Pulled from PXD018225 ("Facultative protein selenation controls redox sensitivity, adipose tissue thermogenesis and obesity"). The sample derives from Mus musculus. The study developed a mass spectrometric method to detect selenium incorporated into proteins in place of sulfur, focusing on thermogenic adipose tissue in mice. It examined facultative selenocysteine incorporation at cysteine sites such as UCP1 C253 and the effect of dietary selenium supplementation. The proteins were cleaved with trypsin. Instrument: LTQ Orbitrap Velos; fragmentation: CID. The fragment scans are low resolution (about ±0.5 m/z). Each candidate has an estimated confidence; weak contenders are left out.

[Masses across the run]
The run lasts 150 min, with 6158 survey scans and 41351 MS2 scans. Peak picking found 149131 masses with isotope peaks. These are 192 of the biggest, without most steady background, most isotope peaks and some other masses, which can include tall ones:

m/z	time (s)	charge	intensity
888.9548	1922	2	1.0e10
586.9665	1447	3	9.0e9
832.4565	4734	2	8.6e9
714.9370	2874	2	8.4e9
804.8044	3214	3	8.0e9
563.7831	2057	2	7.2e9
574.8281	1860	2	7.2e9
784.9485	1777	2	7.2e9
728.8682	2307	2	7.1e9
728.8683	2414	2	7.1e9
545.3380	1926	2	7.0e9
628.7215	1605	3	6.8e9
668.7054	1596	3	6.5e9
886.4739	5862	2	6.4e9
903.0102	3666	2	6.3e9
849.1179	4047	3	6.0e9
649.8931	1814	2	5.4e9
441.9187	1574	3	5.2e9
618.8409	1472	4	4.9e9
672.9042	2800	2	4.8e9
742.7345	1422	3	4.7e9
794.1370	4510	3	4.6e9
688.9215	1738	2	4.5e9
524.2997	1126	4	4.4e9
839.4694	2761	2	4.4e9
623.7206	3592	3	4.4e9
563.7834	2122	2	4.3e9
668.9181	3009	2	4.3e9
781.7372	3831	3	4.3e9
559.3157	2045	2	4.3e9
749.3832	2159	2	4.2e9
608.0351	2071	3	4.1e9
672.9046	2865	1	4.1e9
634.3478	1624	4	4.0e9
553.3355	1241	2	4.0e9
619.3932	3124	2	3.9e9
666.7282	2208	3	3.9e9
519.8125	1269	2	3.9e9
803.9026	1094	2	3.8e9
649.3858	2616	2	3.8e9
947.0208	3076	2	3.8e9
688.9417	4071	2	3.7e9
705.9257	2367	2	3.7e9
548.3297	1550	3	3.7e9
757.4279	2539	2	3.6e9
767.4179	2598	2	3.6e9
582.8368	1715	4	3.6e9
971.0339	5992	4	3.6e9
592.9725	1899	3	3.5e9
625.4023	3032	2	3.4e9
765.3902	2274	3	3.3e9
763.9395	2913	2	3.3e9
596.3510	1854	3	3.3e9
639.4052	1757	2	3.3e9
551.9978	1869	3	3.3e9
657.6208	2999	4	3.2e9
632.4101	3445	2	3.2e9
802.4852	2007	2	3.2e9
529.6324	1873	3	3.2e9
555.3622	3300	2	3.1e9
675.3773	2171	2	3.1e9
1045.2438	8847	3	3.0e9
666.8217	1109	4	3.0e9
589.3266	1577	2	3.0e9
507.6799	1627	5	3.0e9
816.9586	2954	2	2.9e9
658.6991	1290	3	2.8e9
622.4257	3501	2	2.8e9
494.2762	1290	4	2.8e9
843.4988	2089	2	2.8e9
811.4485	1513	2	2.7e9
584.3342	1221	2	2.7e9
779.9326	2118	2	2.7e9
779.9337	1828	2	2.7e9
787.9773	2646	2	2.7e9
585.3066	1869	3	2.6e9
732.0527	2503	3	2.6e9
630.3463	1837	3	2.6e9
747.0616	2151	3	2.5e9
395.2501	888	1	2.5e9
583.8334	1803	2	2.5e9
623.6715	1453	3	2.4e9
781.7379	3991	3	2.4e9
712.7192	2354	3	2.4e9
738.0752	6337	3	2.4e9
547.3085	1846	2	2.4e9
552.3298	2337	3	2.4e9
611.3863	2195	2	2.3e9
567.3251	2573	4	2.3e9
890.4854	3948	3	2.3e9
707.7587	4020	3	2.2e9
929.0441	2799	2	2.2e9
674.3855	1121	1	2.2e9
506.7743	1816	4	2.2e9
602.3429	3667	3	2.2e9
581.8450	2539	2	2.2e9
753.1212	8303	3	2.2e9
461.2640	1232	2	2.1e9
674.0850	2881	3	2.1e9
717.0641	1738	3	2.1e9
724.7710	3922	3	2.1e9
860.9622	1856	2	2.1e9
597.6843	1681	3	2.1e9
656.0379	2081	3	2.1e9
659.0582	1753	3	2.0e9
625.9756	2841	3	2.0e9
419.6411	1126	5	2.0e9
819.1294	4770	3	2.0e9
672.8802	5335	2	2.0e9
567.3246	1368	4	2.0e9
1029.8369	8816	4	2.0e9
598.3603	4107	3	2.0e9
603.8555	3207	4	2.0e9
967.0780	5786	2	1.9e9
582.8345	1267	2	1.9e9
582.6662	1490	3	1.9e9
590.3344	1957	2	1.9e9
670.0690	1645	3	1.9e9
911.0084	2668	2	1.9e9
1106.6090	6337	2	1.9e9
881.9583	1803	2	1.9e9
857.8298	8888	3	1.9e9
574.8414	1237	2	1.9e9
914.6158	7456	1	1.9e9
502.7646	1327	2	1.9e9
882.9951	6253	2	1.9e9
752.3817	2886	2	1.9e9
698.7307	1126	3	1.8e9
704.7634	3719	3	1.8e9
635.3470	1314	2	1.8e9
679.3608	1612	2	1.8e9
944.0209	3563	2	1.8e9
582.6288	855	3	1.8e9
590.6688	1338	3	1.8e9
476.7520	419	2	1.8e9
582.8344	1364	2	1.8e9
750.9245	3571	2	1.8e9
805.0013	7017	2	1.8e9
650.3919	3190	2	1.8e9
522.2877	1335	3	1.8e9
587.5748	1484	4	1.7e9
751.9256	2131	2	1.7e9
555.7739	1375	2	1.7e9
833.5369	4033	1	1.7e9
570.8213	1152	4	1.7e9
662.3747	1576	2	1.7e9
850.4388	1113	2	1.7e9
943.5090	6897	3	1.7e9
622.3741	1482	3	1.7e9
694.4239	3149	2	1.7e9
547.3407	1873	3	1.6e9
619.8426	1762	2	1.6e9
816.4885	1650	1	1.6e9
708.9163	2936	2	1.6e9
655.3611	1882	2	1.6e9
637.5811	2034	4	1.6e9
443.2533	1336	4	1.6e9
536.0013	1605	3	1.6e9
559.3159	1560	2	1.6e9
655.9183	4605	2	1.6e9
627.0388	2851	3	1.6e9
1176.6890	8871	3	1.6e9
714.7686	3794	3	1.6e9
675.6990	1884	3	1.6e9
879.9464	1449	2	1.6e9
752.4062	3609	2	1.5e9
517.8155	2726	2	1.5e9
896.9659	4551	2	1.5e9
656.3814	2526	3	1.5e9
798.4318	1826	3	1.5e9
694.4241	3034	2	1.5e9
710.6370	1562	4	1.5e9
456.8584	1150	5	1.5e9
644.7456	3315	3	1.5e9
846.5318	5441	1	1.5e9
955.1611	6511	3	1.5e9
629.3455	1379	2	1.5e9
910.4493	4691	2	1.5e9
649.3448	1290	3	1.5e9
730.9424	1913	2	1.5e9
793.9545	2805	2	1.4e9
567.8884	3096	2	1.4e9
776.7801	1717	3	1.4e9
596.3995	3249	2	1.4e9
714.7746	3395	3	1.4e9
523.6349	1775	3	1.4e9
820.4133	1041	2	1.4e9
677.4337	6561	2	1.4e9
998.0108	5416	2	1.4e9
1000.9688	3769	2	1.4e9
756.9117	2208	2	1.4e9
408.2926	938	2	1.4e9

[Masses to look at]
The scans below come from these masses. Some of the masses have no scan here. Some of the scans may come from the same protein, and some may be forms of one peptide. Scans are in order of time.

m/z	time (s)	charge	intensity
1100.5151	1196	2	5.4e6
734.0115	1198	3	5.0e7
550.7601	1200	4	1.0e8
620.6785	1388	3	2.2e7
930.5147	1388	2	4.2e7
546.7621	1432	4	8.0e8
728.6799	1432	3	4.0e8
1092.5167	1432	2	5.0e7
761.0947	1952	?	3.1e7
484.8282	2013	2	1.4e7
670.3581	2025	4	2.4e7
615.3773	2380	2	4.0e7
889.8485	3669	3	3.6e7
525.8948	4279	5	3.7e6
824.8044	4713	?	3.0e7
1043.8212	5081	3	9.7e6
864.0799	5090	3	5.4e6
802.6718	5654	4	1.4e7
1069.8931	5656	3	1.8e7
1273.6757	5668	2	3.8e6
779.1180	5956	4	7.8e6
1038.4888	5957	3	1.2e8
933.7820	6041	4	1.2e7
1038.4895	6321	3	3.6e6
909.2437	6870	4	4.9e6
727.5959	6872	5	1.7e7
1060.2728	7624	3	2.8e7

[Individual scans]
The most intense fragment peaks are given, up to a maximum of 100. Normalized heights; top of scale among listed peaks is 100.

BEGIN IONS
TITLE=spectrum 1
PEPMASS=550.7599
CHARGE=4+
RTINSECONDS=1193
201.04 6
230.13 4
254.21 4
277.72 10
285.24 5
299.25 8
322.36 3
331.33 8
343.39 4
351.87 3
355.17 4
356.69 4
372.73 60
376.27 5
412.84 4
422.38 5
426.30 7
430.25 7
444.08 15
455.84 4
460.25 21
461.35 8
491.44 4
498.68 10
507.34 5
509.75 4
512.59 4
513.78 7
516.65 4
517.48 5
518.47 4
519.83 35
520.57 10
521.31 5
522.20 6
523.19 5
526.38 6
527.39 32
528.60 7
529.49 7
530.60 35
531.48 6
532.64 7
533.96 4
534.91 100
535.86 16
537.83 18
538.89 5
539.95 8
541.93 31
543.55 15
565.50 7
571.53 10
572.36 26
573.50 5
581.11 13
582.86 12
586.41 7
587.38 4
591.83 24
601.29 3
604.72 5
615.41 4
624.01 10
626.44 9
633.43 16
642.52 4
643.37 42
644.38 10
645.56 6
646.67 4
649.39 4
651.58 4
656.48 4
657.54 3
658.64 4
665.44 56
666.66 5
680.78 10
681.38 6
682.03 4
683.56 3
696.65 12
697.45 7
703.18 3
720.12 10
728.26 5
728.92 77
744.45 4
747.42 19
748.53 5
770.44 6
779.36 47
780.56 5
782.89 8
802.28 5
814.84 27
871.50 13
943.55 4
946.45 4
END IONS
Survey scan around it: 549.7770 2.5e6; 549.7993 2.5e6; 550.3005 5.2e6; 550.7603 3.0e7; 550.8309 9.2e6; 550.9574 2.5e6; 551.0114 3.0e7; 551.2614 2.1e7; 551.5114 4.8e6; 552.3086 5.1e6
Top candidate: [TMT6plex]-ITQAC[Nethylmaleimide]M[Oxidation]EGHDFHEGVR (prob. 0.99)
From: 3-hydroxyisobutyryl-CoA hydrolase, mitochondrial (Hibch, Q8QZS1)
Peaks accounted for: b10++ at 728.92 | y6++ at 372.73 | y11++ at 665.44 | y12++ at 779.36 | b4 at 643.37 | y12+++ at 519.83 | y9++ at 527.39 | y13++ at 814.84 | b3 at 572.36 | y10++ at 591.83 | y4 at 460.25 | y11+++ at 444.08 | b5 at 871.50 | b12+++ at 581.11 | y10-H2O++ at 582.86 | y8++ at 498.68 | b13+++ at 624.01 | b4 isotope at 644.38 | b4-NH3 at 626.44 | y3 at 331.33 | y4 isotope at 461.35 | b2-H2O at 426.30 | b3 isotope at 573.50 | y6 at 744.45

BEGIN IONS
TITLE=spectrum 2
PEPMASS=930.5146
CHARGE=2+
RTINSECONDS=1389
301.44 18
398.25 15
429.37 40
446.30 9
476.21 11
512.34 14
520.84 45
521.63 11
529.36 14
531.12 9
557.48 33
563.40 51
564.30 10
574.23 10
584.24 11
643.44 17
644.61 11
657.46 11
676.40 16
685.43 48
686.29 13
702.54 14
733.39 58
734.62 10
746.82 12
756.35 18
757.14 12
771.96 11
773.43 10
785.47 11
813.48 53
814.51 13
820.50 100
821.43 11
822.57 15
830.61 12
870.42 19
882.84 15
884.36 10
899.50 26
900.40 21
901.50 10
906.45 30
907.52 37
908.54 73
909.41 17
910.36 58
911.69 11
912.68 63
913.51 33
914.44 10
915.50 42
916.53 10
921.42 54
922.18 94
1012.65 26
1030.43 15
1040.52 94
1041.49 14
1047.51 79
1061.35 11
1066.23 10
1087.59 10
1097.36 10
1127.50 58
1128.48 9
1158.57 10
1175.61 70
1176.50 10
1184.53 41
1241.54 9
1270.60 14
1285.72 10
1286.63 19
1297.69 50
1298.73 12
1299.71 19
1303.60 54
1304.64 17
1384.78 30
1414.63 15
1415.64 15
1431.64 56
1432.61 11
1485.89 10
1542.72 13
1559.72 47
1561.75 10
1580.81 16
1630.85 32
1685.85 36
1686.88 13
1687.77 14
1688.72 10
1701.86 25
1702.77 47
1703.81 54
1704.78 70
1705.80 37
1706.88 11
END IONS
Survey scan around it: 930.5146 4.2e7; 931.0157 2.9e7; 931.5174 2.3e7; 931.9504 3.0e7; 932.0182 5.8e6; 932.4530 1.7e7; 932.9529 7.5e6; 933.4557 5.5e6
Top candidate: [TMT6plex]-AQQQQNLSGLSTLSR (prob. 0.99)
From: Serine/threonine-protein kinase SMG1 (Smg1, Q8BKX6)
Peaks accounted for: y8 at 820.50 | b7 at 1040.52 | y10 at 1047.51 | y11 at 1175.61 | b6-NH3 at 910.36 | y7 at 733.39 | b8 at 1127.50 | y13 at 1431.64 | parent-H2O++ at 921.42 | y12 at 1303.60 | b5 at 813.48 | y5 at 563.40 | b10 at 1297.69 | b4 at 685.43 | y14 at 1559.72 | b9 at 1184.53 | b2 at 429.37 | b14 at 1685.85 | b3 at 557.48 | b11 at 1384.78 | a6 at 899.50 | y12-NH3 at 1286.63 | y12 isotope at 1304.64 | y6 at 676.40 | b13-H2O at 1580.81 | b7 isotope at 1041.49 | a3 at 529.36 | y14-NH3 at 1542.72 | b5 isotope at 814.51 | b4 isotope at 686.29 | b14 isotope at 1686.88 | b10 isotope at 1298.73 | a4 at 657.46 | a5 at 785.47 | y13 isotope at 1432.61 | y8 isotope at 821.43 | y4 at 476.21 | y5 isotope at 564.30 | y11 isotope at 1176.50 | y12-H2O at 1285.72 | b12 at 1485.89 | y11-NH3 at 1158.57 | b8 isotope at 1128.48

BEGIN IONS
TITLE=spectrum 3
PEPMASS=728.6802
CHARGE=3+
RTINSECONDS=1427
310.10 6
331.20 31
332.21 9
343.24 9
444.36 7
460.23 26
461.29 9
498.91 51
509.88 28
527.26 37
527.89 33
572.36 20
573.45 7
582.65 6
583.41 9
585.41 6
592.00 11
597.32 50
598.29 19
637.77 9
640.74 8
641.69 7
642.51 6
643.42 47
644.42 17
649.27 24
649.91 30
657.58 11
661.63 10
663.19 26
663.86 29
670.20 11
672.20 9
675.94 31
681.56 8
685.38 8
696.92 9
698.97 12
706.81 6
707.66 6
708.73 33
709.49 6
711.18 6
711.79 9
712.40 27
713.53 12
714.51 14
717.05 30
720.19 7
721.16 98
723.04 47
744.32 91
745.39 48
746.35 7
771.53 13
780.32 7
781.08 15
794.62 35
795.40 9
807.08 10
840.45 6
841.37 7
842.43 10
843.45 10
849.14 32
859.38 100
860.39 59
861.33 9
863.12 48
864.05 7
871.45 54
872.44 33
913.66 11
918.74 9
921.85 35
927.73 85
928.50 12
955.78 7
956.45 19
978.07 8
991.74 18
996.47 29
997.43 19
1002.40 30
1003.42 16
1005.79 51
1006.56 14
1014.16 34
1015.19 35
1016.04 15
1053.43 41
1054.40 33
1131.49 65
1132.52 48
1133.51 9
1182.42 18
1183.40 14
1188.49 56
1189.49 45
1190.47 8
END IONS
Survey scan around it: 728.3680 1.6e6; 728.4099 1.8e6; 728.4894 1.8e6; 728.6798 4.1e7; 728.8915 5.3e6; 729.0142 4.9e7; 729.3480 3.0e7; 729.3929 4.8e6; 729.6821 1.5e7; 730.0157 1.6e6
Relative to scan 1, this peptide measures about 15.99 Da lighter. Shared peaks include scan 1's b4, b5, y3, y4, y6, y8++, y9++ and y10++. Moved by the same mass, divided by the ion's charge: that scan's b10++ to 721.16, y11++ to 657.58, y12++ to 771.53, y13++ to 807.08.
Top candidate: [TMT6plex]-ITQAC[Nethylmaleimide]MEGHDFHEGVR (prob. 0.99)
From: 3-hydroxyisobutyryl-CoA hydrolase, mitochondrial (Hibch, Q8QZS1)
Peaks accounted for: y7 at 859.38 | b10++ at 721.16 | y6 at 744.32 | b13++ at 927.73 | b7 at 1131.49 | y7 isotope at 860.39 | b8 at 1188.49 | b5 at 871.45 | b15++ at 1005.79 | y8++ at 498.91 | y5 at 597.32 | b12++ at 863.12 | y6 isotope at 745.39 | b7 isotope at 1132.52 | b4 at 643.42 | parent-H2O+++ at 723.04 | b8 isotope at 1189.49 | y9 at 1053.43 | y9++ at 527.26 | b11++ at 794.62 | y15++ at 921.85 | b5 isotope at 872.44 | y9 isotope at 1054.40 | y3 at 331.20 | b6 at 1002.40 | y8 at 996.47 | b9++ at 663.19 | y4 at 460.23 | b3 at 572.36 | y5 isotope at 598.29 | y8 isotope at 997.43 | y10 at 1182.42 | b4 isotope at 644.42 | b6 isotope at 1003.42 | y10 isotope at 1183.40 | y12++ at 771.53 | y11++ at 657.58 | y10++ at 592.00 | y13++ at 807.08 | y4 isotope at 461.29 | b10-H2O++ at 711.79 | b1 at 343.24 | b3 isotope at 573.45 | y7-H2O at 841.37 | b14++ at 955.78 | b2 at 444.36

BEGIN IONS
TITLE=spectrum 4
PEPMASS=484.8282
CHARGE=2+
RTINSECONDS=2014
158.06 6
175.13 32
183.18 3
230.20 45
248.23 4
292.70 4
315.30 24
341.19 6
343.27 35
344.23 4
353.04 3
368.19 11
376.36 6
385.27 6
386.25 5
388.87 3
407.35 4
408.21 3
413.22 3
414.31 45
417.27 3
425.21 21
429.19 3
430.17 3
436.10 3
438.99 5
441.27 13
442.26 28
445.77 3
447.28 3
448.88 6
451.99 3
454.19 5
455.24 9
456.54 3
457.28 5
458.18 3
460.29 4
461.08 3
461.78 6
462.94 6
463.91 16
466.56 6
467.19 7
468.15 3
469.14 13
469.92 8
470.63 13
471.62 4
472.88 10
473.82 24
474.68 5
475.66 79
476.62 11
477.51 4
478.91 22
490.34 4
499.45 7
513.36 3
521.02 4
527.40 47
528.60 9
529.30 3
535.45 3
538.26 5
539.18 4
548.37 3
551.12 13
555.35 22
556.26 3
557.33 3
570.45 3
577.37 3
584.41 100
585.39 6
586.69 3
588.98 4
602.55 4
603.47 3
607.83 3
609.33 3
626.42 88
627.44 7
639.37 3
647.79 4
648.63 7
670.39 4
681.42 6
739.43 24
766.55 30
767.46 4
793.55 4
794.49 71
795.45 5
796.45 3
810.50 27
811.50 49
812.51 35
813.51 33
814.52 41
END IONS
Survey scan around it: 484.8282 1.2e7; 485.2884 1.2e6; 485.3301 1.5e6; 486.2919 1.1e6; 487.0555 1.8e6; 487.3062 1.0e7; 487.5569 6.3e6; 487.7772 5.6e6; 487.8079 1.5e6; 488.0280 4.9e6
Top candidate: [TMT6plex]-IAIGPLR (prob. 0.99)
From: Serine/threonine-protein kinase SMG1 (Smg1, Q8BKX6)
Peaks accounted for: b4 at 584.41 | y6 at 626.42 | parent-H2O++ at 475.66 | b6 at 794.49 | b3 at 527.40 | b2 at 414.31 | b1 at 343.27 | y1 at 175.13 | a6 at 766.55 | y4 at 442.26 | a1 at 315.30 | y5 at 555.35 | y4-NH3 at 425.21 | y3-NH3 at 368.19 | a3 at 499.45 | y6 isotope at 627.44 | b5 at 681.42 | y3 at 385.27 | y1-NH3 at 158.06 | b4 isotope at 585.39 | b6 isotope at 795.45 | y5 isotope at 556.26

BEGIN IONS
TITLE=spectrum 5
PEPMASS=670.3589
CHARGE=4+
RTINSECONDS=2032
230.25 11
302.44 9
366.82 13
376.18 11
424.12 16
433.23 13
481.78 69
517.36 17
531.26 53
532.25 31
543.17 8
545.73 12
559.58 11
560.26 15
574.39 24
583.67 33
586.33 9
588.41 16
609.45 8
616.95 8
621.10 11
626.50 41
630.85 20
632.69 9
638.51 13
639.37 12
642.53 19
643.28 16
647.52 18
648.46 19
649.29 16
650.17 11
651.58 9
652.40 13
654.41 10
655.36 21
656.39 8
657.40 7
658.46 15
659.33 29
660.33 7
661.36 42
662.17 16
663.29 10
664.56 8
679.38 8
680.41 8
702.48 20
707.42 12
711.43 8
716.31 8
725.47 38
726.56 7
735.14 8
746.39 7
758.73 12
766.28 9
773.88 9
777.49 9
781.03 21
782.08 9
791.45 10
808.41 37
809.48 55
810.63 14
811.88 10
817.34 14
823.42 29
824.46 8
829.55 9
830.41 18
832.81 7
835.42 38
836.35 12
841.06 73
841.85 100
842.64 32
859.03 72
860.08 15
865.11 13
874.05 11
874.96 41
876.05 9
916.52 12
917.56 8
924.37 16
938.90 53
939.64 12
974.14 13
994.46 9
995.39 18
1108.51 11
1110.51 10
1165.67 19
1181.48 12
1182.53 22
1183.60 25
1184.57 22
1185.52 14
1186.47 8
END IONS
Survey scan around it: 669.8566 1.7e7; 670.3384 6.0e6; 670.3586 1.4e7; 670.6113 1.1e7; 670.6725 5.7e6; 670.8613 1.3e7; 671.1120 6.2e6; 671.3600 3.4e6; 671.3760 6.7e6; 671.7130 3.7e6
Top candidate: [TMT6plex]-K[TMT6plex]MEDGVGC[Nethylmaleimide]LETAEEAK[TMT6plex]R (prob. 0.99)
From: Myosin-9 (Myh9, Q8VDD5)
Peaks accounted for: y13++ at 859.03 | b4++ at 481.78 | b16+++ at 835.42 | b10++ at 823.42 | y11++ at 781.03 | b8++ at 702.48 | y12++ or b3-NH3 at 830.41 | b7++ at 588.41 | b13++ at 974.14 | y9++ at 638.51 | y14++ at 916.52 | b11++ at 874.05 | y3++ at 302.44

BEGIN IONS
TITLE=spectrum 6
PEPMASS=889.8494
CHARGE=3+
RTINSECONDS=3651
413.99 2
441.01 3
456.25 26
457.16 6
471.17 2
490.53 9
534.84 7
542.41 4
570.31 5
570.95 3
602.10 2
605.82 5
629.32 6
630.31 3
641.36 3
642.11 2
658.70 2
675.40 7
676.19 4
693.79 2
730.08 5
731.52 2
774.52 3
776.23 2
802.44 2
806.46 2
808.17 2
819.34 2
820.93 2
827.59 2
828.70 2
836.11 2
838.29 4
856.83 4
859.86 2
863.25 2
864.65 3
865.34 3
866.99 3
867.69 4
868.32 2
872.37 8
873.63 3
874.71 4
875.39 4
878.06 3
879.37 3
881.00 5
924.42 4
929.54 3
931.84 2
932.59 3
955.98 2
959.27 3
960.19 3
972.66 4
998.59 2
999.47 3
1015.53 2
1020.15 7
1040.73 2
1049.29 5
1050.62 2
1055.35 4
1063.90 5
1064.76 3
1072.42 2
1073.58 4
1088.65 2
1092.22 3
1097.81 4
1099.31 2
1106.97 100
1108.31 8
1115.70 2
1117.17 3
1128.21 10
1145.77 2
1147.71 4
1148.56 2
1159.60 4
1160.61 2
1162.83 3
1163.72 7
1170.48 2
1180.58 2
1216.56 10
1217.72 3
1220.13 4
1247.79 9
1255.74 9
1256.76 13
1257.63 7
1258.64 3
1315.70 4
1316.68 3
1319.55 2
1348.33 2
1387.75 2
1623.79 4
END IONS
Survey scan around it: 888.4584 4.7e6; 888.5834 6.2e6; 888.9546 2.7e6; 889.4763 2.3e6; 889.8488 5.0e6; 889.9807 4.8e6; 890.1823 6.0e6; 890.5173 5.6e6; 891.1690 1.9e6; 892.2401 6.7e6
Top candidate: [TMT6plex]-LAGASPATVAAAAAVGSGSK[TMT6plex]DPLAR (prob. 0.99)
From: Protein flightless-1 homolog (Flii, Q9JJ28)
Peaks accounted for: b21++ at 1106.97 | y4 at 456.25 | y10 at 1216.56 | b9-H2O++ at 490.53 | b5 at 629.32 | y4 isotope at 457.16 | b4 at 542.41 | y9 at 1159.60 | y11 at 1315.70 | y10 isotope at 1217.72 | b5 isotope at 630.31 | y11 isotope at 1316.68 | y9 isotope at 1160.61 | b3 at 471.17 | y7 at 1015.53

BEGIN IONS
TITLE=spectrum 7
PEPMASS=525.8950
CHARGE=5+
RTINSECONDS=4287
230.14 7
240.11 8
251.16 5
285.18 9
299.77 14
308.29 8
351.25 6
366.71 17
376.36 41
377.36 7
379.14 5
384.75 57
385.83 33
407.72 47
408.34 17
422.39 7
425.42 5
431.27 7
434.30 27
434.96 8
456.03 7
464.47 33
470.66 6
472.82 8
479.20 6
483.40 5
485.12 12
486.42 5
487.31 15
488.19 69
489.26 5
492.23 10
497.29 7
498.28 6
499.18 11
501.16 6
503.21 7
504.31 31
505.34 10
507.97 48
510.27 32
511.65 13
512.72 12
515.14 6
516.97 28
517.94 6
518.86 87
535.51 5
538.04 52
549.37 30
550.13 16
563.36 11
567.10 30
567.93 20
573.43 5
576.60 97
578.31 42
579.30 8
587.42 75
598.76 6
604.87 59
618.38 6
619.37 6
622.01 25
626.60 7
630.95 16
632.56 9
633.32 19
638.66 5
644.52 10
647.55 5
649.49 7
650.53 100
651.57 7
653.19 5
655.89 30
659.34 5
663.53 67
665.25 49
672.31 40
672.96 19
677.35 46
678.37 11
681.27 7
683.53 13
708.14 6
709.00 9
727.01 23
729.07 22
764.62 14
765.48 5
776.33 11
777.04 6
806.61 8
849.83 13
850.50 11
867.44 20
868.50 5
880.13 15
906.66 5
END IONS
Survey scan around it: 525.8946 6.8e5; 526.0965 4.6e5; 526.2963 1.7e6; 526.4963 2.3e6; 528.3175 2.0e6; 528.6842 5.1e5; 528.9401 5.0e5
Top candidate: [TMT6plex]-SNFVHLFVSTLHFPHEQK[TMT6plex] (prob. 0.99)
From: Torsin-1B (Tor1b, Q9ER41)
Peaks accounted for: y14+++ at 650.53 | b8++ or b13+++ at 587.42 | y13+++ at 604.87 | b7++ or b12+++ at 538.04 | b15+++ at 665.25 | y6++ at 507.97 | b5++ at 407.72 | b4 at 677.35 | b3 at 578.31 | y1 at 376.36 | b6++ at 464.47 | y2 at 504.31 | y12+++ at 567.10 | y5++ at 434.30 | b9-H2O++ at 622.01 | y10++ at 727.01 | b11-H2O++ at 729.07 | y5 at 867.44 | y3 at 633.32 | b9++ at 630.95 | y2-NH3 at 487.31 | b13++ at 880.13 | y12++ at 849.83 | y9++ or y15+++ at 683.53 | y10+++ at 485.12 | b4 isotope at 678.37 | y11++ at 776.33 | y2 isotope at 505.34 | b12++ at 806.61 | b3 isotope at 579.30 | b2 at 431.27 | y1 isotope at 377.36 | y5 isotope at 868.50 | y13++ at 906.66

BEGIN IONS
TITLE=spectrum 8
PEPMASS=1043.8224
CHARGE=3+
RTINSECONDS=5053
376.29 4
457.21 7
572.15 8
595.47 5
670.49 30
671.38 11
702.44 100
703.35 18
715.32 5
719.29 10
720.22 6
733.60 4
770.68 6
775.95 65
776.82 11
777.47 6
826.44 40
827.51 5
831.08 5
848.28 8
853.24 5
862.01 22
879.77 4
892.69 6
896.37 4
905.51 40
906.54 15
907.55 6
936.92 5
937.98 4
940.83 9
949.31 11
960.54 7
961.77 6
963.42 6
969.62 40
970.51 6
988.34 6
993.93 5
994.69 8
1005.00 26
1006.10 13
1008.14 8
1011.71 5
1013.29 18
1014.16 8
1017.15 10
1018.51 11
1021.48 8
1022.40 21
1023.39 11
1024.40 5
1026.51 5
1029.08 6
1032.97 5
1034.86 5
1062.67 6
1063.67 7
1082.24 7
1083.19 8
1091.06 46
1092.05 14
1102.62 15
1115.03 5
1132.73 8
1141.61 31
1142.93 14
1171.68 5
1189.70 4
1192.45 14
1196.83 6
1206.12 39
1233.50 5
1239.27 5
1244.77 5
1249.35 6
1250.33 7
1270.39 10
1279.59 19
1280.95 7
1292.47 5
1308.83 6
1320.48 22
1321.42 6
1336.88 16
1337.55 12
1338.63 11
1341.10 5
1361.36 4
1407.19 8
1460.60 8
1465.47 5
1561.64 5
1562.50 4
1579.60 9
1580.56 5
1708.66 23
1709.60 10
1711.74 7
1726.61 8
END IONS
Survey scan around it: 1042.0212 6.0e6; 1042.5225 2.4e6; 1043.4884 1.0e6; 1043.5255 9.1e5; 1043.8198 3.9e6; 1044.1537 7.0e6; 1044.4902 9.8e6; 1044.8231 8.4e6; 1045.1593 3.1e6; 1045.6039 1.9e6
Top candidate: [Acetyl]-ADDLDFETGDAGASATFPM[Oxidation]QC[Nethylmaleimide]SALRK[TMT6plex] (prob. 0.99)
From: Eukaryotic translation initiation factor 5A-1 (Eif5a, P63242)
Peaks accounted for: y9++ at 702.44 | y10++ at 775.95 | y18++ at 1091.06 | y15++ at 969.62 | y13++ at 905.51 | y11++ at 826.44 | y20++ at 1206.12 | y19++ at 1141.61 | y16+++ at 670.49 | y16++ at 1005.00 | b17-H2O at 1708.66 | y12++ at 862.01 | b13 at 1320.48 | y21++ at 1279.59 | b11 at 1192.45 | y22++ at 1337.55 | b8 at 949.31 | b17-H2O isotope at 1709.60 | b6 at 719.29 | y14++ at 940.83 | b16 at 1579.60 | y19-H2O++ at 1132.73 | b15-H2O at 1460.60 | b17 at 1726.61 | b7 at 848.28 | b5 at 572.15 | b4 at 457.21 | y17++ at 1062.67 | b9-H2O at 988.34 | b12 at 1249.35 | b6 isotope at 720.22 | b13 isotope at 1321.42 | b16 isotope at 1580.56 | b16-H2O at 1561.64 | y1 at 376.29 | b16-H2O isotope at 1562.50

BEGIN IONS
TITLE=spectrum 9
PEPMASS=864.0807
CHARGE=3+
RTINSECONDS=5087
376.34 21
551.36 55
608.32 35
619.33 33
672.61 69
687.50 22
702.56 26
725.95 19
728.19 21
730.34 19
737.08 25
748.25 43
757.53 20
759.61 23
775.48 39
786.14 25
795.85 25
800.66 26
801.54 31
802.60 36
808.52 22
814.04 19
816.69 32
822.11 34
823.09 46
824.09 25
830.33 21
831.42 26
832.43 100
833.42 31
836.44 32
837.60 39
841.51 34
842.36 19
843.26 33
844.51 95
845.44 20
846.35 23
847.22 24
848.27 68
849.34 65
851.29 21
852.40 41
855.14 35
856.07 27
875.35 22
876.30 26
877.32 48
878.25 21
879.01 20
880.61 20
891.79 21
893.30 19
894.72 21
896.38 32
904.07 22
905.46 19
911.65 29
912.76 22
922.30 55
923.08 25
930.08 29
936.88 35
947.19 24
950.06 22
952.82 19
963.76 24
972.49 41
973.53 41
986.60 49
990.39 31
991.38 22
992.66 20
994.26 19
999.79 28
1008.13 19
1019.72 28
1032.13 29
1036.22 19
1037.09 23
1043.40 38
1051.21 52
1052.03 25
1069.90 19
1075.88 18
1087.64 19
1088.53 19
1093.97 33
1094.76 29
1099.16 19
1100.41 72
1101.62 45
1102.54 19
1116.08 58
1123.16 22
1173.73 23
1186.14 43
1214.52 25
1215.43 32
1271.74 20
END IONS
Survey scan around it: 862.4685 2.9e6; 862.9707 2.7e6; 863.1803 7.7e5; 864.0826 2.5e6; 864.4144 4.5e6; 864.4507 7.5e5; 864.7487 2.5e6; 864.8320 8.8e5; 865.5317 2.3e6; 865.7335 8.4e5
Top candidate: [TMT6plex]-MQQNIQELEEQLEEEES[Formyl]AR (prob. 0.80)
From: Myosin-9 (Myh9, Q8VDD5), if the peptide is right
Peaks accounted for: b5 at 844.51 | b9++ at 672.61 | b15++ at 1051.21 | b14++ at 986.60 | y7 at 877.32 | y6 at 748.25 | b6 at 972.49 | y5 at 619.33 | y8 at 990.39 | b10++ at 737.08 | b8 at 1214.52 | y8 isotope at 991.38 | y7 isotope at 878.25 | b5 isotope at 845.44

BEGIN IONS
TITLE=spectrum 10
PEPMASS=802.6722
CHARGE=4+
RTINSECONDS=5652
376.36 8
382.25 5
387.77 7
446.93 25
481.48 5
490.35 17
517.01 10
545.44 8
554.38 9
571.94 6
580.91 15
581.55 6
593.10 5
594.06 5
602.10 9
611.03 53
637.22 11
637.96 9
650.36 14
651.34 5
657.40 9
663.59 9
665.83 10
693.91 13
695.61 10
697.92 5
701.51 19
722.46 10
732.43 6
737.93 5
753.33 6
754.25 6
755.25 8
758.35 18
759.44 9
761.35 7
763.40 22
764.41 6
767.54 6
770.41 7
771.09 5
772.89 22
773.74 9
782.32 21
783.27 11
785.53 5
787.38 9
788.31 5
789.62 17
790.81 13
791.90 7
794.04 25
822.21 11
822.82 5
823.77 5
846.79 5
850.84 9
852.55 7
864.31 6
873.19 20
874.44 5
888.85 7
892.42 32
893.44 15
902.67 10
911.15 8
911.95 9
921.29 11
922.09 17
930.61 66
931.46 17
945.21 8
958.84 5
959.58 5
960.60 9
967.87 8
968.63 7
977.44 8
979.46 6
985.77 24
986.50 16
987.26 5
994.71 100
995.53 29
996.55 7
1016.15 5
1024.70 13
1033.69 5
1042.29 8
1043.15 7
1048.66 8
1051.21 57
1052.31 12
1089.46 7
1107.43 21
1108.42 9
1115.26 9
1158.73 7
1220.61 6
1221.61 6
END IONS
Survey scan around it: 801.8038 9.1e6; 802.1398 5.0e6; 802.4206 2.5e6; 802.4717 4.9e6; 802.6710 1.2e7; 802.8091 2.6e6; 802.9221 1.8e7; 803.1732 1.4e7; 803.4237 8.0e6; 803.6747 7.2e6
Top candidate: [TMT6plex]-DFSALESQLQDTQELLQEENRQK[TMT6plex] (prob. 0.99)
From: Myosin-9 (Myh9, Q8VDD5)
Peaks accounted for: y14++ at 994.71 | y13++ at 930.61 | y15++ at 1051.21 | b9++ at 611.03 | b6 at 892.42 | y17+++ at 772.89 | b5 at 763.40 | b8 at 1107.43 | y12++ at 873.19 | y7++ at 580.91 | b6 isotope at 893.44 | b4 at 650.36 | y9++ at 693.91 | b16++ at 1024.70 | y6++ at 517.01 | y14+++ at 663.59 | b8 isotope at 1108.42 | y16++ at 1115.26 | y1 at 376.36 | y17++ at 1158.73 | b5 isotope at 764.41 | b9 at 1220.61 | b7 at 979.46 | b4 isotope at 651.34

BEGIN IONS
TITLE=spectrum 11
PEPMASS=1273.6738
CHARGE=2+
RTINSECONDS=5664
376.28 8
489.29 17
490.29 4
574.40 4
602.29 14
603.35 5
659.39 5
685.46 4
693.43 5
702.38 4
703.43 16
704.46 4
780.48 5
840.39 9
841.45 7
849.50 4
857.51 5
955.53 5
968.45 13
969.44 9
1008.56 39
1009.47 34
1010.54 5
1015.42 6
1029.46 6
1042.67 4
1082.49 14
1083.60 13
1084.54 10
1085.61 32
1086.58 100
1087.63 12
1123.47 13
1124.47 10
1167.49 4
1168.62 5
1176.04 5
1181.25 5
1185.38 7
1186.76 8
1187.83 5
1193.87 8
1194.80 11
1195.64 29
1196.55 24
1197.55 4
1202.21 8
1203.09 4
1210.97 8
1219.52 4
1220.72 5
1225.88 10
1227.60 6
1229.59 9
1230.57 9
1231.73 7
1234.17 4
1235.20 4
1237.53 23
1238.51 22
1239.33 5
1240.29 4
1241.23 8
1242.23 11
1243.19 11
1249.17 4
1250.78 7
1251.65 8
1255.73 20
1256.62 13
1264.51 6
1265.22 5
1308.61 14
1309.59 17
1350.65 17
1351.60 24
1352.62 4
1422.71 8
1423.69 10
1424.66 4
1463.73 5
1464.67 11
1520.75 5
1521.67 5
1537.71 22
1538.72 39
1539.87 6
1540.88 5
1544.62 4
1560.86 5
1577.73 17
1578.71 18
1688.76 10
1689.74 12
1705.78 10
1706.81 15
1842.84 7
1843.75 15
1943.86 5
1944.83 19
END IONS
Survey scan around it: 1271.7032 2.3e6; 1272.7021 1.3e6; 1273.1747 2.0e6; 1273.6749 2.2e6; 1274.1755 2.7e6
Top candidate: [TMT6plex]-GAMITHQNIINDC[Nethylmaleimide]SGFIK[TMT6plex] picked at isotope +1 (prob. 0.90)
From: Long-chain-fatty-acid--CoA ligase 1 (Acsl1, P41216)
Peaks accounted for: y6 at 1008.56 | b17++ or y16-H2O++ at 1085.61 | b9 at 1195.64 | b9 isotope at 1196.55 | y8 at 1237.53 | b12 at 1537.71 | y8 isotope at 1238.51 | y11 isotope at 1578.71 | y9 at 1350.65 | y2 or b3 at 489.29 | y11 at 1577.73 | b5 at 703.43 | b8 at 1082.49 | b4 at 602.29 | b10 at 1308.61 | b7 at 968.45 | y7 at 1123.47 | y12-NH3 isotope at 1689.74 | y7 isotope at 1124.47 | y12-NH3 at 1688.76 | y12 at 1705.78 | b7 isotope at 969.44 | b6 at 840.39 | y1 at 376.28 | b11 at 1422.71 | y13 at 1842.84 | y10 at 1463.73 | y5 at 780.48 | b4 isotope at 603.35 | b12-NH3 at 1520.75 | y4 at 693.43 | y14 at 1943.86 | b12-NH3 isotope at 1521.67 | a4 at 574.40 | y8-H2O at 1219.52 | b5-H2O at 685.46 | b5 isotope at 704.46

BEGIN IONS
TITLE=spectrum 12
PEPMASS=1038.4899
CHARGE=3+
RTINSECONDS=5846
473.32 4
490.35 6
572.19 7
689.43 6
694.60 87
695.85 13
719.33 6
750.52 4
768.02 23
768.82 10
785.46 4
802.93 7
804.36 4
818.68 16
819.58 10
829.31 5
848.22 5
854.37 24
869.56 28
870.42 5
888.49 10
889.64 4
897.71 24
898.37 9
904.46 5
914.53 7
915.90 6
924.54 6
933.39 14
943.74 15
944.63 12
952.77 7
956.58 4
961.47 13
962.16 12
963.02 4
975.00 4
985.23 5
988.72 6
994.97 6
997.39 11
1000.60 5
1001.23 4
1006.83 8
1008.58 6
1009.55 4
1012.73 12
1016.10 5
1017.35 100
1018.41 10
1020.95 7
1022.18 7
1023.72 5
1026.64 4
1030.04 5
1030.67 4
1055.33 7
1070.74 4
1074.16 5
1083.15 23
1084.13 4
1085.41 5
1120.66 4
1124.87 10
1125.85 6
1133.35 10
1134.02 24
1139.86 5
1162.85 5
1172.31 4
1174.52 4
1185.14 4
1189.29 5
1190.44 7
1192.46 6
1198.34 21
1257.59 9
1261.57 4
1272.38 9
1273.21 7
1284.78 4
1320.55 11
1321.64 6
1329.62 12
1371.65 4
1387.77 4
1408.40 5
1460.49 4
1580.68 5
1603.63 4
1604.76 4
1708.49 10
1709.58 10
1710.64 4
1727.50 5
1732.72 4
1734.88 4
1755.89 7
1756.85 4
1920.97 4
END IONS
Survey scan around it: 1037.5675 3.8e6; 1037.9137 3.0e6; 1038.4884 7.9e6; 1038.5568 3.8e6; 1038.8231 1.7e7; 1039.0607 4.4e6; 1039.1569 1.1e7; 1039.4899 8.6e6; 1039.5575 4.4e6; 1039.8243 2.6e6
Relative to scan 8, the neutral mass is about 16.00 Da lighter. The peaks in common include that scan's b5, b6, b11 and b13. Shifted by that mass, divided by the ion's charge: that scan's y9++ to 694.60, y10++ to 768.02, y11++ to 818.68, y13++ to 897.71, y15++ to 961.47.
Top candidate: [Acetyl]-ADDLDFETGDAGASATFPMQC[Nethylmaleimide]SALRK[TMT6plex] (prob. 0.99)
From: Eukaryotic translation initiation factor 5A-1 (Eif5a, P63242)
Peaks accounted for: y9++ at 694.60 | y13++ at 897.71 | y19++ at 1134.02 | y10++ at 768.02 | y18++ at 1083.15 | y20++ at 1198.34 | y11++ at 818.68 | y14++ at 933.39 | y15++ at 961.47 | y22++ at 1329.62 | y16++ at 997.39 | b13 at 1320.55 | y13-H2O++ at 888.49 | b5 at 572.19 | b11 at 1192.46 | b13 isotope at 1321.64 | b6 at 719.33 | y5-H2O at 785.46 | b11-H2O at 1174.52 | y9 at 1387.77

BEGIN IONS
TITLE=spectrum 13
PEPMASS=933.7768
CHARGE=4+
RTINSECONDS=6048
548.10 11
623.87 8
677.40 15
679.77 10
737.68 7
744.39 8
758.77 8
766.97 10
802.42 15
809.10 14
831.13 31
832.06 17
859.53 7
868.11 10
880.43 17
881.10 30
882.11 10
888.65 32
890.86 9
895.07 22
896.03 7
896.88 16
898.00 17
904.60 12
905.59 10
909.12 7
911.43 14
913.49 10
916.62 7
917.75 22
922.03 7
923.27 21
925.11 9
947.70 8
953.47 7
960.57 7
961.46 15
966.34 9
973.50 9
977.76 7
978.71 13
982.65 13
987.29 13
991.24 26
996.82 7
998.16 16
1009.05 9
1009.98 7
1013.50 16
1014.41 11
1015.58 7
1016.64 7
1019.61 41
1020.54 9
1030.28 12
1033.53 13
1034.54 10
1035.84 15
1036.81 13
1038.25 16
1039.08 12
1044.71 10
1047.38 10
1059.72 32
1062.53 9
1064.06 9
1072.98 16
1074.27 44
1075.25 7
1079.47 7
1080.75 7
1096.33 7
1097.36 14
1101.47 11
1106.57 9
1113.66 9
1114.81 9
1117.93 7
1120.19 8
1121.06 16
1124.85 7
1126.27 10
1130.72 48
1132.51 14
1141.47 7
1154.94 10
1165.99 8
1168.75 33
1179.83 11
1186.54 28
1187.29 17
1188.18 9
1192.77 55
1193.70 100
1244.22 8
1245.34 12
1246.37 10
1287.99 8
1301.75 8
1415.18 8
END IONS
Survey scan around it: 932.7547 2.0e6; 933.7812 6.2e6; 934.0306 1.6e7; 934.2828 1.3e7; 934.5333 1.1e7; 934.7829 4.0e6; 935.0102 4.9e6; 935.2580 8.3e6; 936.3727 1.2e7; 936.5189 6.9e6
Top candidate: [TMT6plex]-NGFEPASLK[TMT6plex]EEVGEEAIVELVENGK[TMT6plex]K[TMT6plex] (prob. 0.99)
From: Myosin-9 (Myh9, Q8VDD5)
Peaks accounted for: y22+++ at 1019.61 | b11++ at 831.13 | b15++ at 1038.25 | b4 at 677.40 | y6 at 1132.51 | y5 at 1033.53 | y14++ or y21+++ at 987.29 | y4 at 904.60 | y16++ at 1101.47 | b18++ at 1179.83 | y5 isotope at 1034.54 | b14++ at 973.50 | b19++ at 1244.22 | y17++ at 1165.99 | b13++ at 909.12 | y9++ at 737.68

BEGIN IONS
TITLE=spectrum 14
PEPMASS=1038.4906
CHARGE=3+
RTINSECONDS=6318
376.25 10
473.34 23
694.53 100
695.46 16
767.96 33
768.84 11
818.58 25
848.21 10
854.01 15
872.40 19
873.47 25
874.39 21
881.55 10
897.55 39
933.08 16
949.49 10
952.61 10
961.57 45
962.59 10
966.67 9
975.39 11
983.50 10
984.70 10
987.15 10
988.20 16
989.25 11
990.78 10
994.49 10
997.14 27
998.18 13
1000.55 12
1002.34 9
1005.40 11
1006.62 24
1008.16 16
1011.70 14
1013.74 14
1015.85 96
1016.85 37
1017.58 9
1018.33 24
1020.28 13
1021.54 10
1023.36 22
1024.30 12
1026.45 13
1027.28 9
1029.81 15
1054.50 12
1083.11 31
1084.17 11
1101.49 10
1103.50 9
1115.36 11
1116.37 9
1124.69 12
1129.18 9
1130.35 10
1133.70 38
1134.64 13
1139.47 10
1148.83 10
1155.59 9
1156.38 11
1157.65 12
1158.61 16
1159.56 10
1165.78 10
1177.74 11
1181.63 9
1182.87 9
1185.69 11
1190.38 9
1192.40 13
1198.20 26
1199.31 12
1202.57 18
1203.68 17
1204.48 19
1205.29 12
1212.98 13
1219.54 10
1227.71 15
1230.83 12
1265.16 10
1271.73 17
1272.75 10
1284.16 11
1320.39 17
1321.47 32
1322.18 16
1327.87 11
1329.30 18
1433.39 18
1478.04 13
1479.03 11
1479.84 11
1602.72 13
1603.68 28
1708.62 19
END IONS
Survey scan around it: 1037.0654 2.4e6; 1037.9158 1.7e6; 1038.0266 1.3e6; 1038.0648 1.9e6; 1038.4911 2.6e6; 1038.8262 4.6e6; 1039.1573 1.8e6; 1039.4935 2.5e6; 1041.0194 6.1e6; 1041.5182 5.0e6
Same precursor as scan 12, but 8 min later. The peaks in common include scan 12's y13++, y14++, y15++, y16++, y18++, y19++, y20++ and y22++.
Top candidate: [Acetyl]-ADDLDFETGDAGASATFPMQC[Nethylmaleimide]SALRK[TMT6plex] (prob. 0.99)
From: Eukaryotic translation initiation factor 5A-1 (Eif5a, P63242)
Peaks accounted for: y9++ at 694.53 | y15++ at 961.57 | y13++ at 897.55 | y19++ at 1133.70 | y10++ at 767.96 | y18++ at 1083.11 | y16++ at 997.14 | y20++ at 1198.20 | y11++ at 818.58 | y22++ at 1329.30 | y21++ at 1271.73 | b13 or y22-H2O++ at 1320.39 | y14++ at 933.08 | b11 at 1192.40 | y17++ at 1054.50 | b7 or y21+++ at 848.21 | b8 at 949.49 | y1 at 376.25 | b10-H2O at 1103.50

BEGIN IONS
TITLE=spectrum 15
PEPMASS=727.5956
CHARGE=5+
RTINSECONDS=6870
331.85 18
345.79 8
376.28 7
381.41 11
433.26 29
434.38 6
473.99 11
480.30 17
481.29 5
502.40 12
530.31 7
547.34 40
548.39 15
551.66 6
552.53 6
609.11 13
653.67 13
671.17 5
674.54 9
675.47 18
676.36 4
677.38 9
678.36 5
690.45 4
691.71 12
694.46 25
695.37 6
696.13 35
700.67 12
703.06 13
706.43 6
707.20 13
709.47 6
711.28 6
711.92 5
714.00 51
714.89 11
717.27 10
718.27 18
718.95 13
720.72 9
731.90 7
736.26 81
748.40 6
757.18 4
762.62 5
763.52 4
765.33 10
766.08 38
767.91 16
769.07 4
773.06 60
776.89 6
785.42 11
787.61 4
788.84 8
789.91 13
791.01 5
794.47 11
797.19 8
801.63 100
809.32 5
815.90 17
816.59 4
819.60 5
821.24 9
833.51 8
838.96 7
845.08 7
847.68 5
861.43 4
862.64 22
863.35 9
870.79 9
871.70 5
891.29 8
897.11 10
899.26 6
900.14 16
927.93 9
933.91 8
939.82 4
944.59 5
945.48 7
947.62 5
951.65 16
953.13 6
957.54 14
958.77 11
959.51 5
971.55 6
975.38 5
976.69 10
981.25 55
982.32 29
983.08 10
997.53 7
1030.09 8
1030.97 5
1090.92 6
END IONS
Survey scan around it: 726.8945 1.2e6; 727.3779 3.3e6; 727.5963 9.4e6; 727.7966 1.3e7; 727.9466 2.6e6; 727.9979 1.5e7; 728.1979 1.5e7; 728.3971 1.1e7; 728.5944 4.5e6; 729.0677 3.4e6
Top candidate: [TMT6plex]-IHPLAGQGVNMGFGDISSLVHHLSTAAFNGK[TMT6plex] (prob. 0.99)
From: Ubiquinone biosynthesis monooxygenase COQ6, mitochondrial (Coq6, Q8R1S0)
Peaks accounted for: b27+++ at 981.25 | y3 at 547.34 | y2 at 433.26 | y4 at 694.46 | b15++ at 862.64 | b2 at 480.30 | y3 isotope at 548.39 | b12++ at 703.06 | b10++ at 609.11 | b8++ at 502.40 | b5++ at 381.41 | b7++ at 473.99 | y5 at 765.33 | y24+++ at 897.11 | b11++ at 674.54 | y4-NH3 at 677.38 | y1 at 376.28 | y2 isotope at 434.38 | y4 isotope at 695.37 | b2 isotope at 481.29 | y4-NH3 isotope at 678.36 | b4 at 690.45

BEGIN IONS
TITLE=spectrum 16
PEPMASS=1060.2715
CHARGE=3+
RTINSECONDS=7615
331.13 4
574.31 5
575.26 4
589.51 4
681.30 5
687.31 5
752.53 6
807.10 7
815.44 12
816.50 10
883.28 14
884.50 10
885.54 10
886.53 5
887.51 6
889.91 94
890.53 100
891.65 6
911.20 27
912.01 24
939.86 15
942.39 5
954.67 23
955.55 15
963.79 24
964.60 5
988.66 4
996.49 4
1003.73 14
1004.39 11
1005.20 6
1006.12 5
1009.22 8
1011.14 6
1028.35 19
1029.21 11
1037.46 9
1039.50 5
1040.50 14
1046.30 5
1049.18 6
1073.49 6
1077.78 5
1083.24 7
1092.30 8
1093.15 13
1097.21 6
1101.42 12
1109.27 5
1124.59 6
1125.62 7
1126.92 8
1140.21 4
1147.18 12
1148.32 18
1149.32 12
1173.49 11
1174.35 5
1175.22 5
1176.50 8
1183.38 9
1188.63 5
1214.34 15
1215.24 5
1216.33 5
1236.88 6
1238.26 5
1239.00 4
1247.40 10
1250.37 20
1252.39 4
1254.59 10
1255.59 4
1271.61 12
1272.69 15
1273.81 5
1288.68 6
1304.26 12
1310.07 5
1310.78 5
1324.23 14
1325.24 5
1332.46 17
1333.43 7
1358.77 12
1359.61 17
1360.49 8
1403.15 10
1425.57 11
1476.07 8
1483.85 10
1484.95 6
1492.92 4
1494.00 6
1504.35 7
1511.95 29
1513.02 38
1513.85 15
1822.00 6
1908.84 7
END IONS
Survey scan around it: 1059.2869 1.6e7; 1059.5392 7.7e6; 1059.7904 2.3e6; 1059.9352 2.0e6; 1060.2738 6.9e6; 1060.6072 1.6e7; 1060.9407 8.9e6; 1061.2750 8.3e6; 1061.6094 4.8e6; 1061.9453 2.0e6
Top candidate: [TMT6plex]-TWGLQATNAVSPLK[TMT6plex]EQIMAFASK[TMT6plex] (prob. 0.99)
From: Ubiquinone biosynthesis monooxygenase COQ6, mitochondrial (Coq6, Q8R1S0)
Peaks accounted for: y12++ at 911.20 | b14++ at 963.79 | y13++ or b14-H2O++ at 954.67 | b15++ at 1028.35 | b18++ at 1214.34 | y14++ at 1003.73 | y6 at 883.28 | b21++ or b11 at 1358.77 | b8 at 1101.42 | y17++ at 1147.18 | b5 at 815.44 | b10 at 1271.61 | b10-NH3 at 1254.59 | b16++ at 1092.30 | y8 at 1124.59 | a8 at 1073.49 | y15++ at 1039.50 | y4 at 681.30 | b4 at 687.31 | b3 at 574.31 | y7 at 996.49 | b1 at 331.13 | b10-NH3 isotope at 1255.59

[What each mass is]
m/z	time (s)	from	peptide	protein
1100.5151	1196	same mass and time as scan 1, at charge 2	[TMT6plex]-ITQAC[Nethylmaleimide]M[Oxidation]EGHDFHEGVR	Hibch
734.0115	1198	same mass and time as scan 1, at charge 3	[TMT6plex]-ITQAC[Nethylmaleimide]M[Oxidation]EGHDFHEGVR	Hibch
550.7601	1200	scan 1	[TMT6plex]-ITQAC[Nethylmaleimide]M[Oxidation]EGHDFHEGVR	Hibch
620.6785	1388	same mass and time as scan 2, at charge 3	[TMT6plex]-AQQQQNLSGLSTLSR	Smg1
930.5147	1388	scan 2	[TMT6plex]-AQQQQNLSGLSTLSR	Smg1
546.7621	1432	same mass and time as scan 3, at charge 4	[TMT6plex]-ITQAC[Nethylmaleimide]MEGHDFHEGVR	Hibch
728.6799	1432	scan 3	[TMT6plex]-ITQAC[Nethylmaleimide]MEGHDFHEGVR	Hibch
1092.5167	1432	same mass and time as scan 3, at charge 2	[TMT6plex]-ITQAC[Nethylmaleimide]MEGHDFHEGVR	Hibch
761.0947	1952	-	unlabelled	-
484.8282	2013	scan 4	[TMT6plex]-IAIGPLR	Smg1
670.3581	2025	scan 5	[TMT6plex]-K[TMT6plex]MEDGVGC[Nethylmaleimide]LETAEEAK[TMT6plex]R	Myh9
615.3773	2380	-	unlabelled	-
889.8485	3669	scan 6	[TMT6plex]-LAGASPATVAAAAAVGSGSK[TMT6plex]DPLAR	Flii
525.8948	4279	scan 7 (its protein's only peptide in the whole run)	[TMT6plex]-SNFVHLFVSTLHFPHEQK[TMT6plex]	Tor1b (rests on one peptide)
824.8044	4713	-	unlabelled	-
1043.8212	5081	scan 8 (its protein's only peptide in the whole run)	[Acetyl]-ADDLDFETGDAGASATFPM[Oxidation]QC[Nethylmaleimide]SALRK[TMT6plex]	Eif5a (rests on one peptide)
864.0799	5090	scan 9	[TMT6plex]-MQQNIQELEEQLEEEES[Formyl]AR (uncertain)	Myh9, if the peptide is right
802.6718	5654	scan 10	[TMT6plex]-DFSALESQLQDTQELLQEENRQK[TMT6plex]	Myh9
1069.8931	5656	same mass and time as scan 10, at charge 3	[TMT6plex]-DFSALESQLQDTQELLQEENRQK[TMT6plex]	Myh9
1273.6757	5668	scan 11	[TMT6plex]-GAMITHQNIINDC[Nethylmaleimide]SGFIK[TMT6plex] picked at isotope +1	Acsl1
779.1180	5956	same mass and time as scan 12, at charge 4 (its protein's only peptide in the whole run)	[Acetyl]-ADDLDFETGDAGASATFPMQC[Nethylmaleimide]SALRK[TMT6plex]	Eif5a (rests on one peptide)
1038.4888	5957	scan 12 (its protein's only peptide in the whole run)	[Acetyl]-ADDLDFETGDAGASATFPMQC[Nethylmaleimide]SALRK[TMT6plex]	Eif5a (rests on one peptide)
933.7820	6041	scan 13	[TMT6plex]-NGFEPASLK[TMT6plex]EEVGEEAIVELVENGK[TMT6plex]K[TMT6plex]	Myh9
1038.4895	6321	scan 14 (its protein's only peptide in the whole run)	[Acetyl]-ADDLDFETGDAGASATFPMQC[Nethylmaleimide]SALRK[TMT6plex]	Eif5a (rests on one peptide)
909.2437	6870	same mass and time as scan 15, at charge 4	[TMT6plex]-IHPLAGQGVNMGFGDISSLVHHLSTAAFNGK[TMT6plex]	Coq6
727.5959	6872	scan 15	[TMT6plex]-IHPLAGQGVNMGFGDISSLVHHLSTAAFNGK[TMT6plex]	Coq6
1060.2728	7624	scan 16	[TMT6plex]-TWGLQATNAVSPLK[TMT6plex]EQIMAFASK[TMT6plex]	Coq6

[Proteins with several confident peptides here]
- Scans 2 and 4: 2 peptides of Serine/threonine-protein kinase SMG1 (Smg1, Q8BKX6). These scans cover residues 1328-1334 and 1547-1561 of its 3658 residues.
- Scans 5, 10 and 13: 3 peptides of Myosin-9 (Myh9, Q8VDD5). These scans cover residues 39-64, 1302-1324 and 1372-1388 of its 1960 residues. Scan 9 may belong here too.
- Scans 15 and 16: 2 peptides of Ubiquinone biosynthesis monooxygenase COQ6, mitochondrial (Coq6, Q8R1S0). These scans cover residues 379-409 and 454-476 of its 476 residues.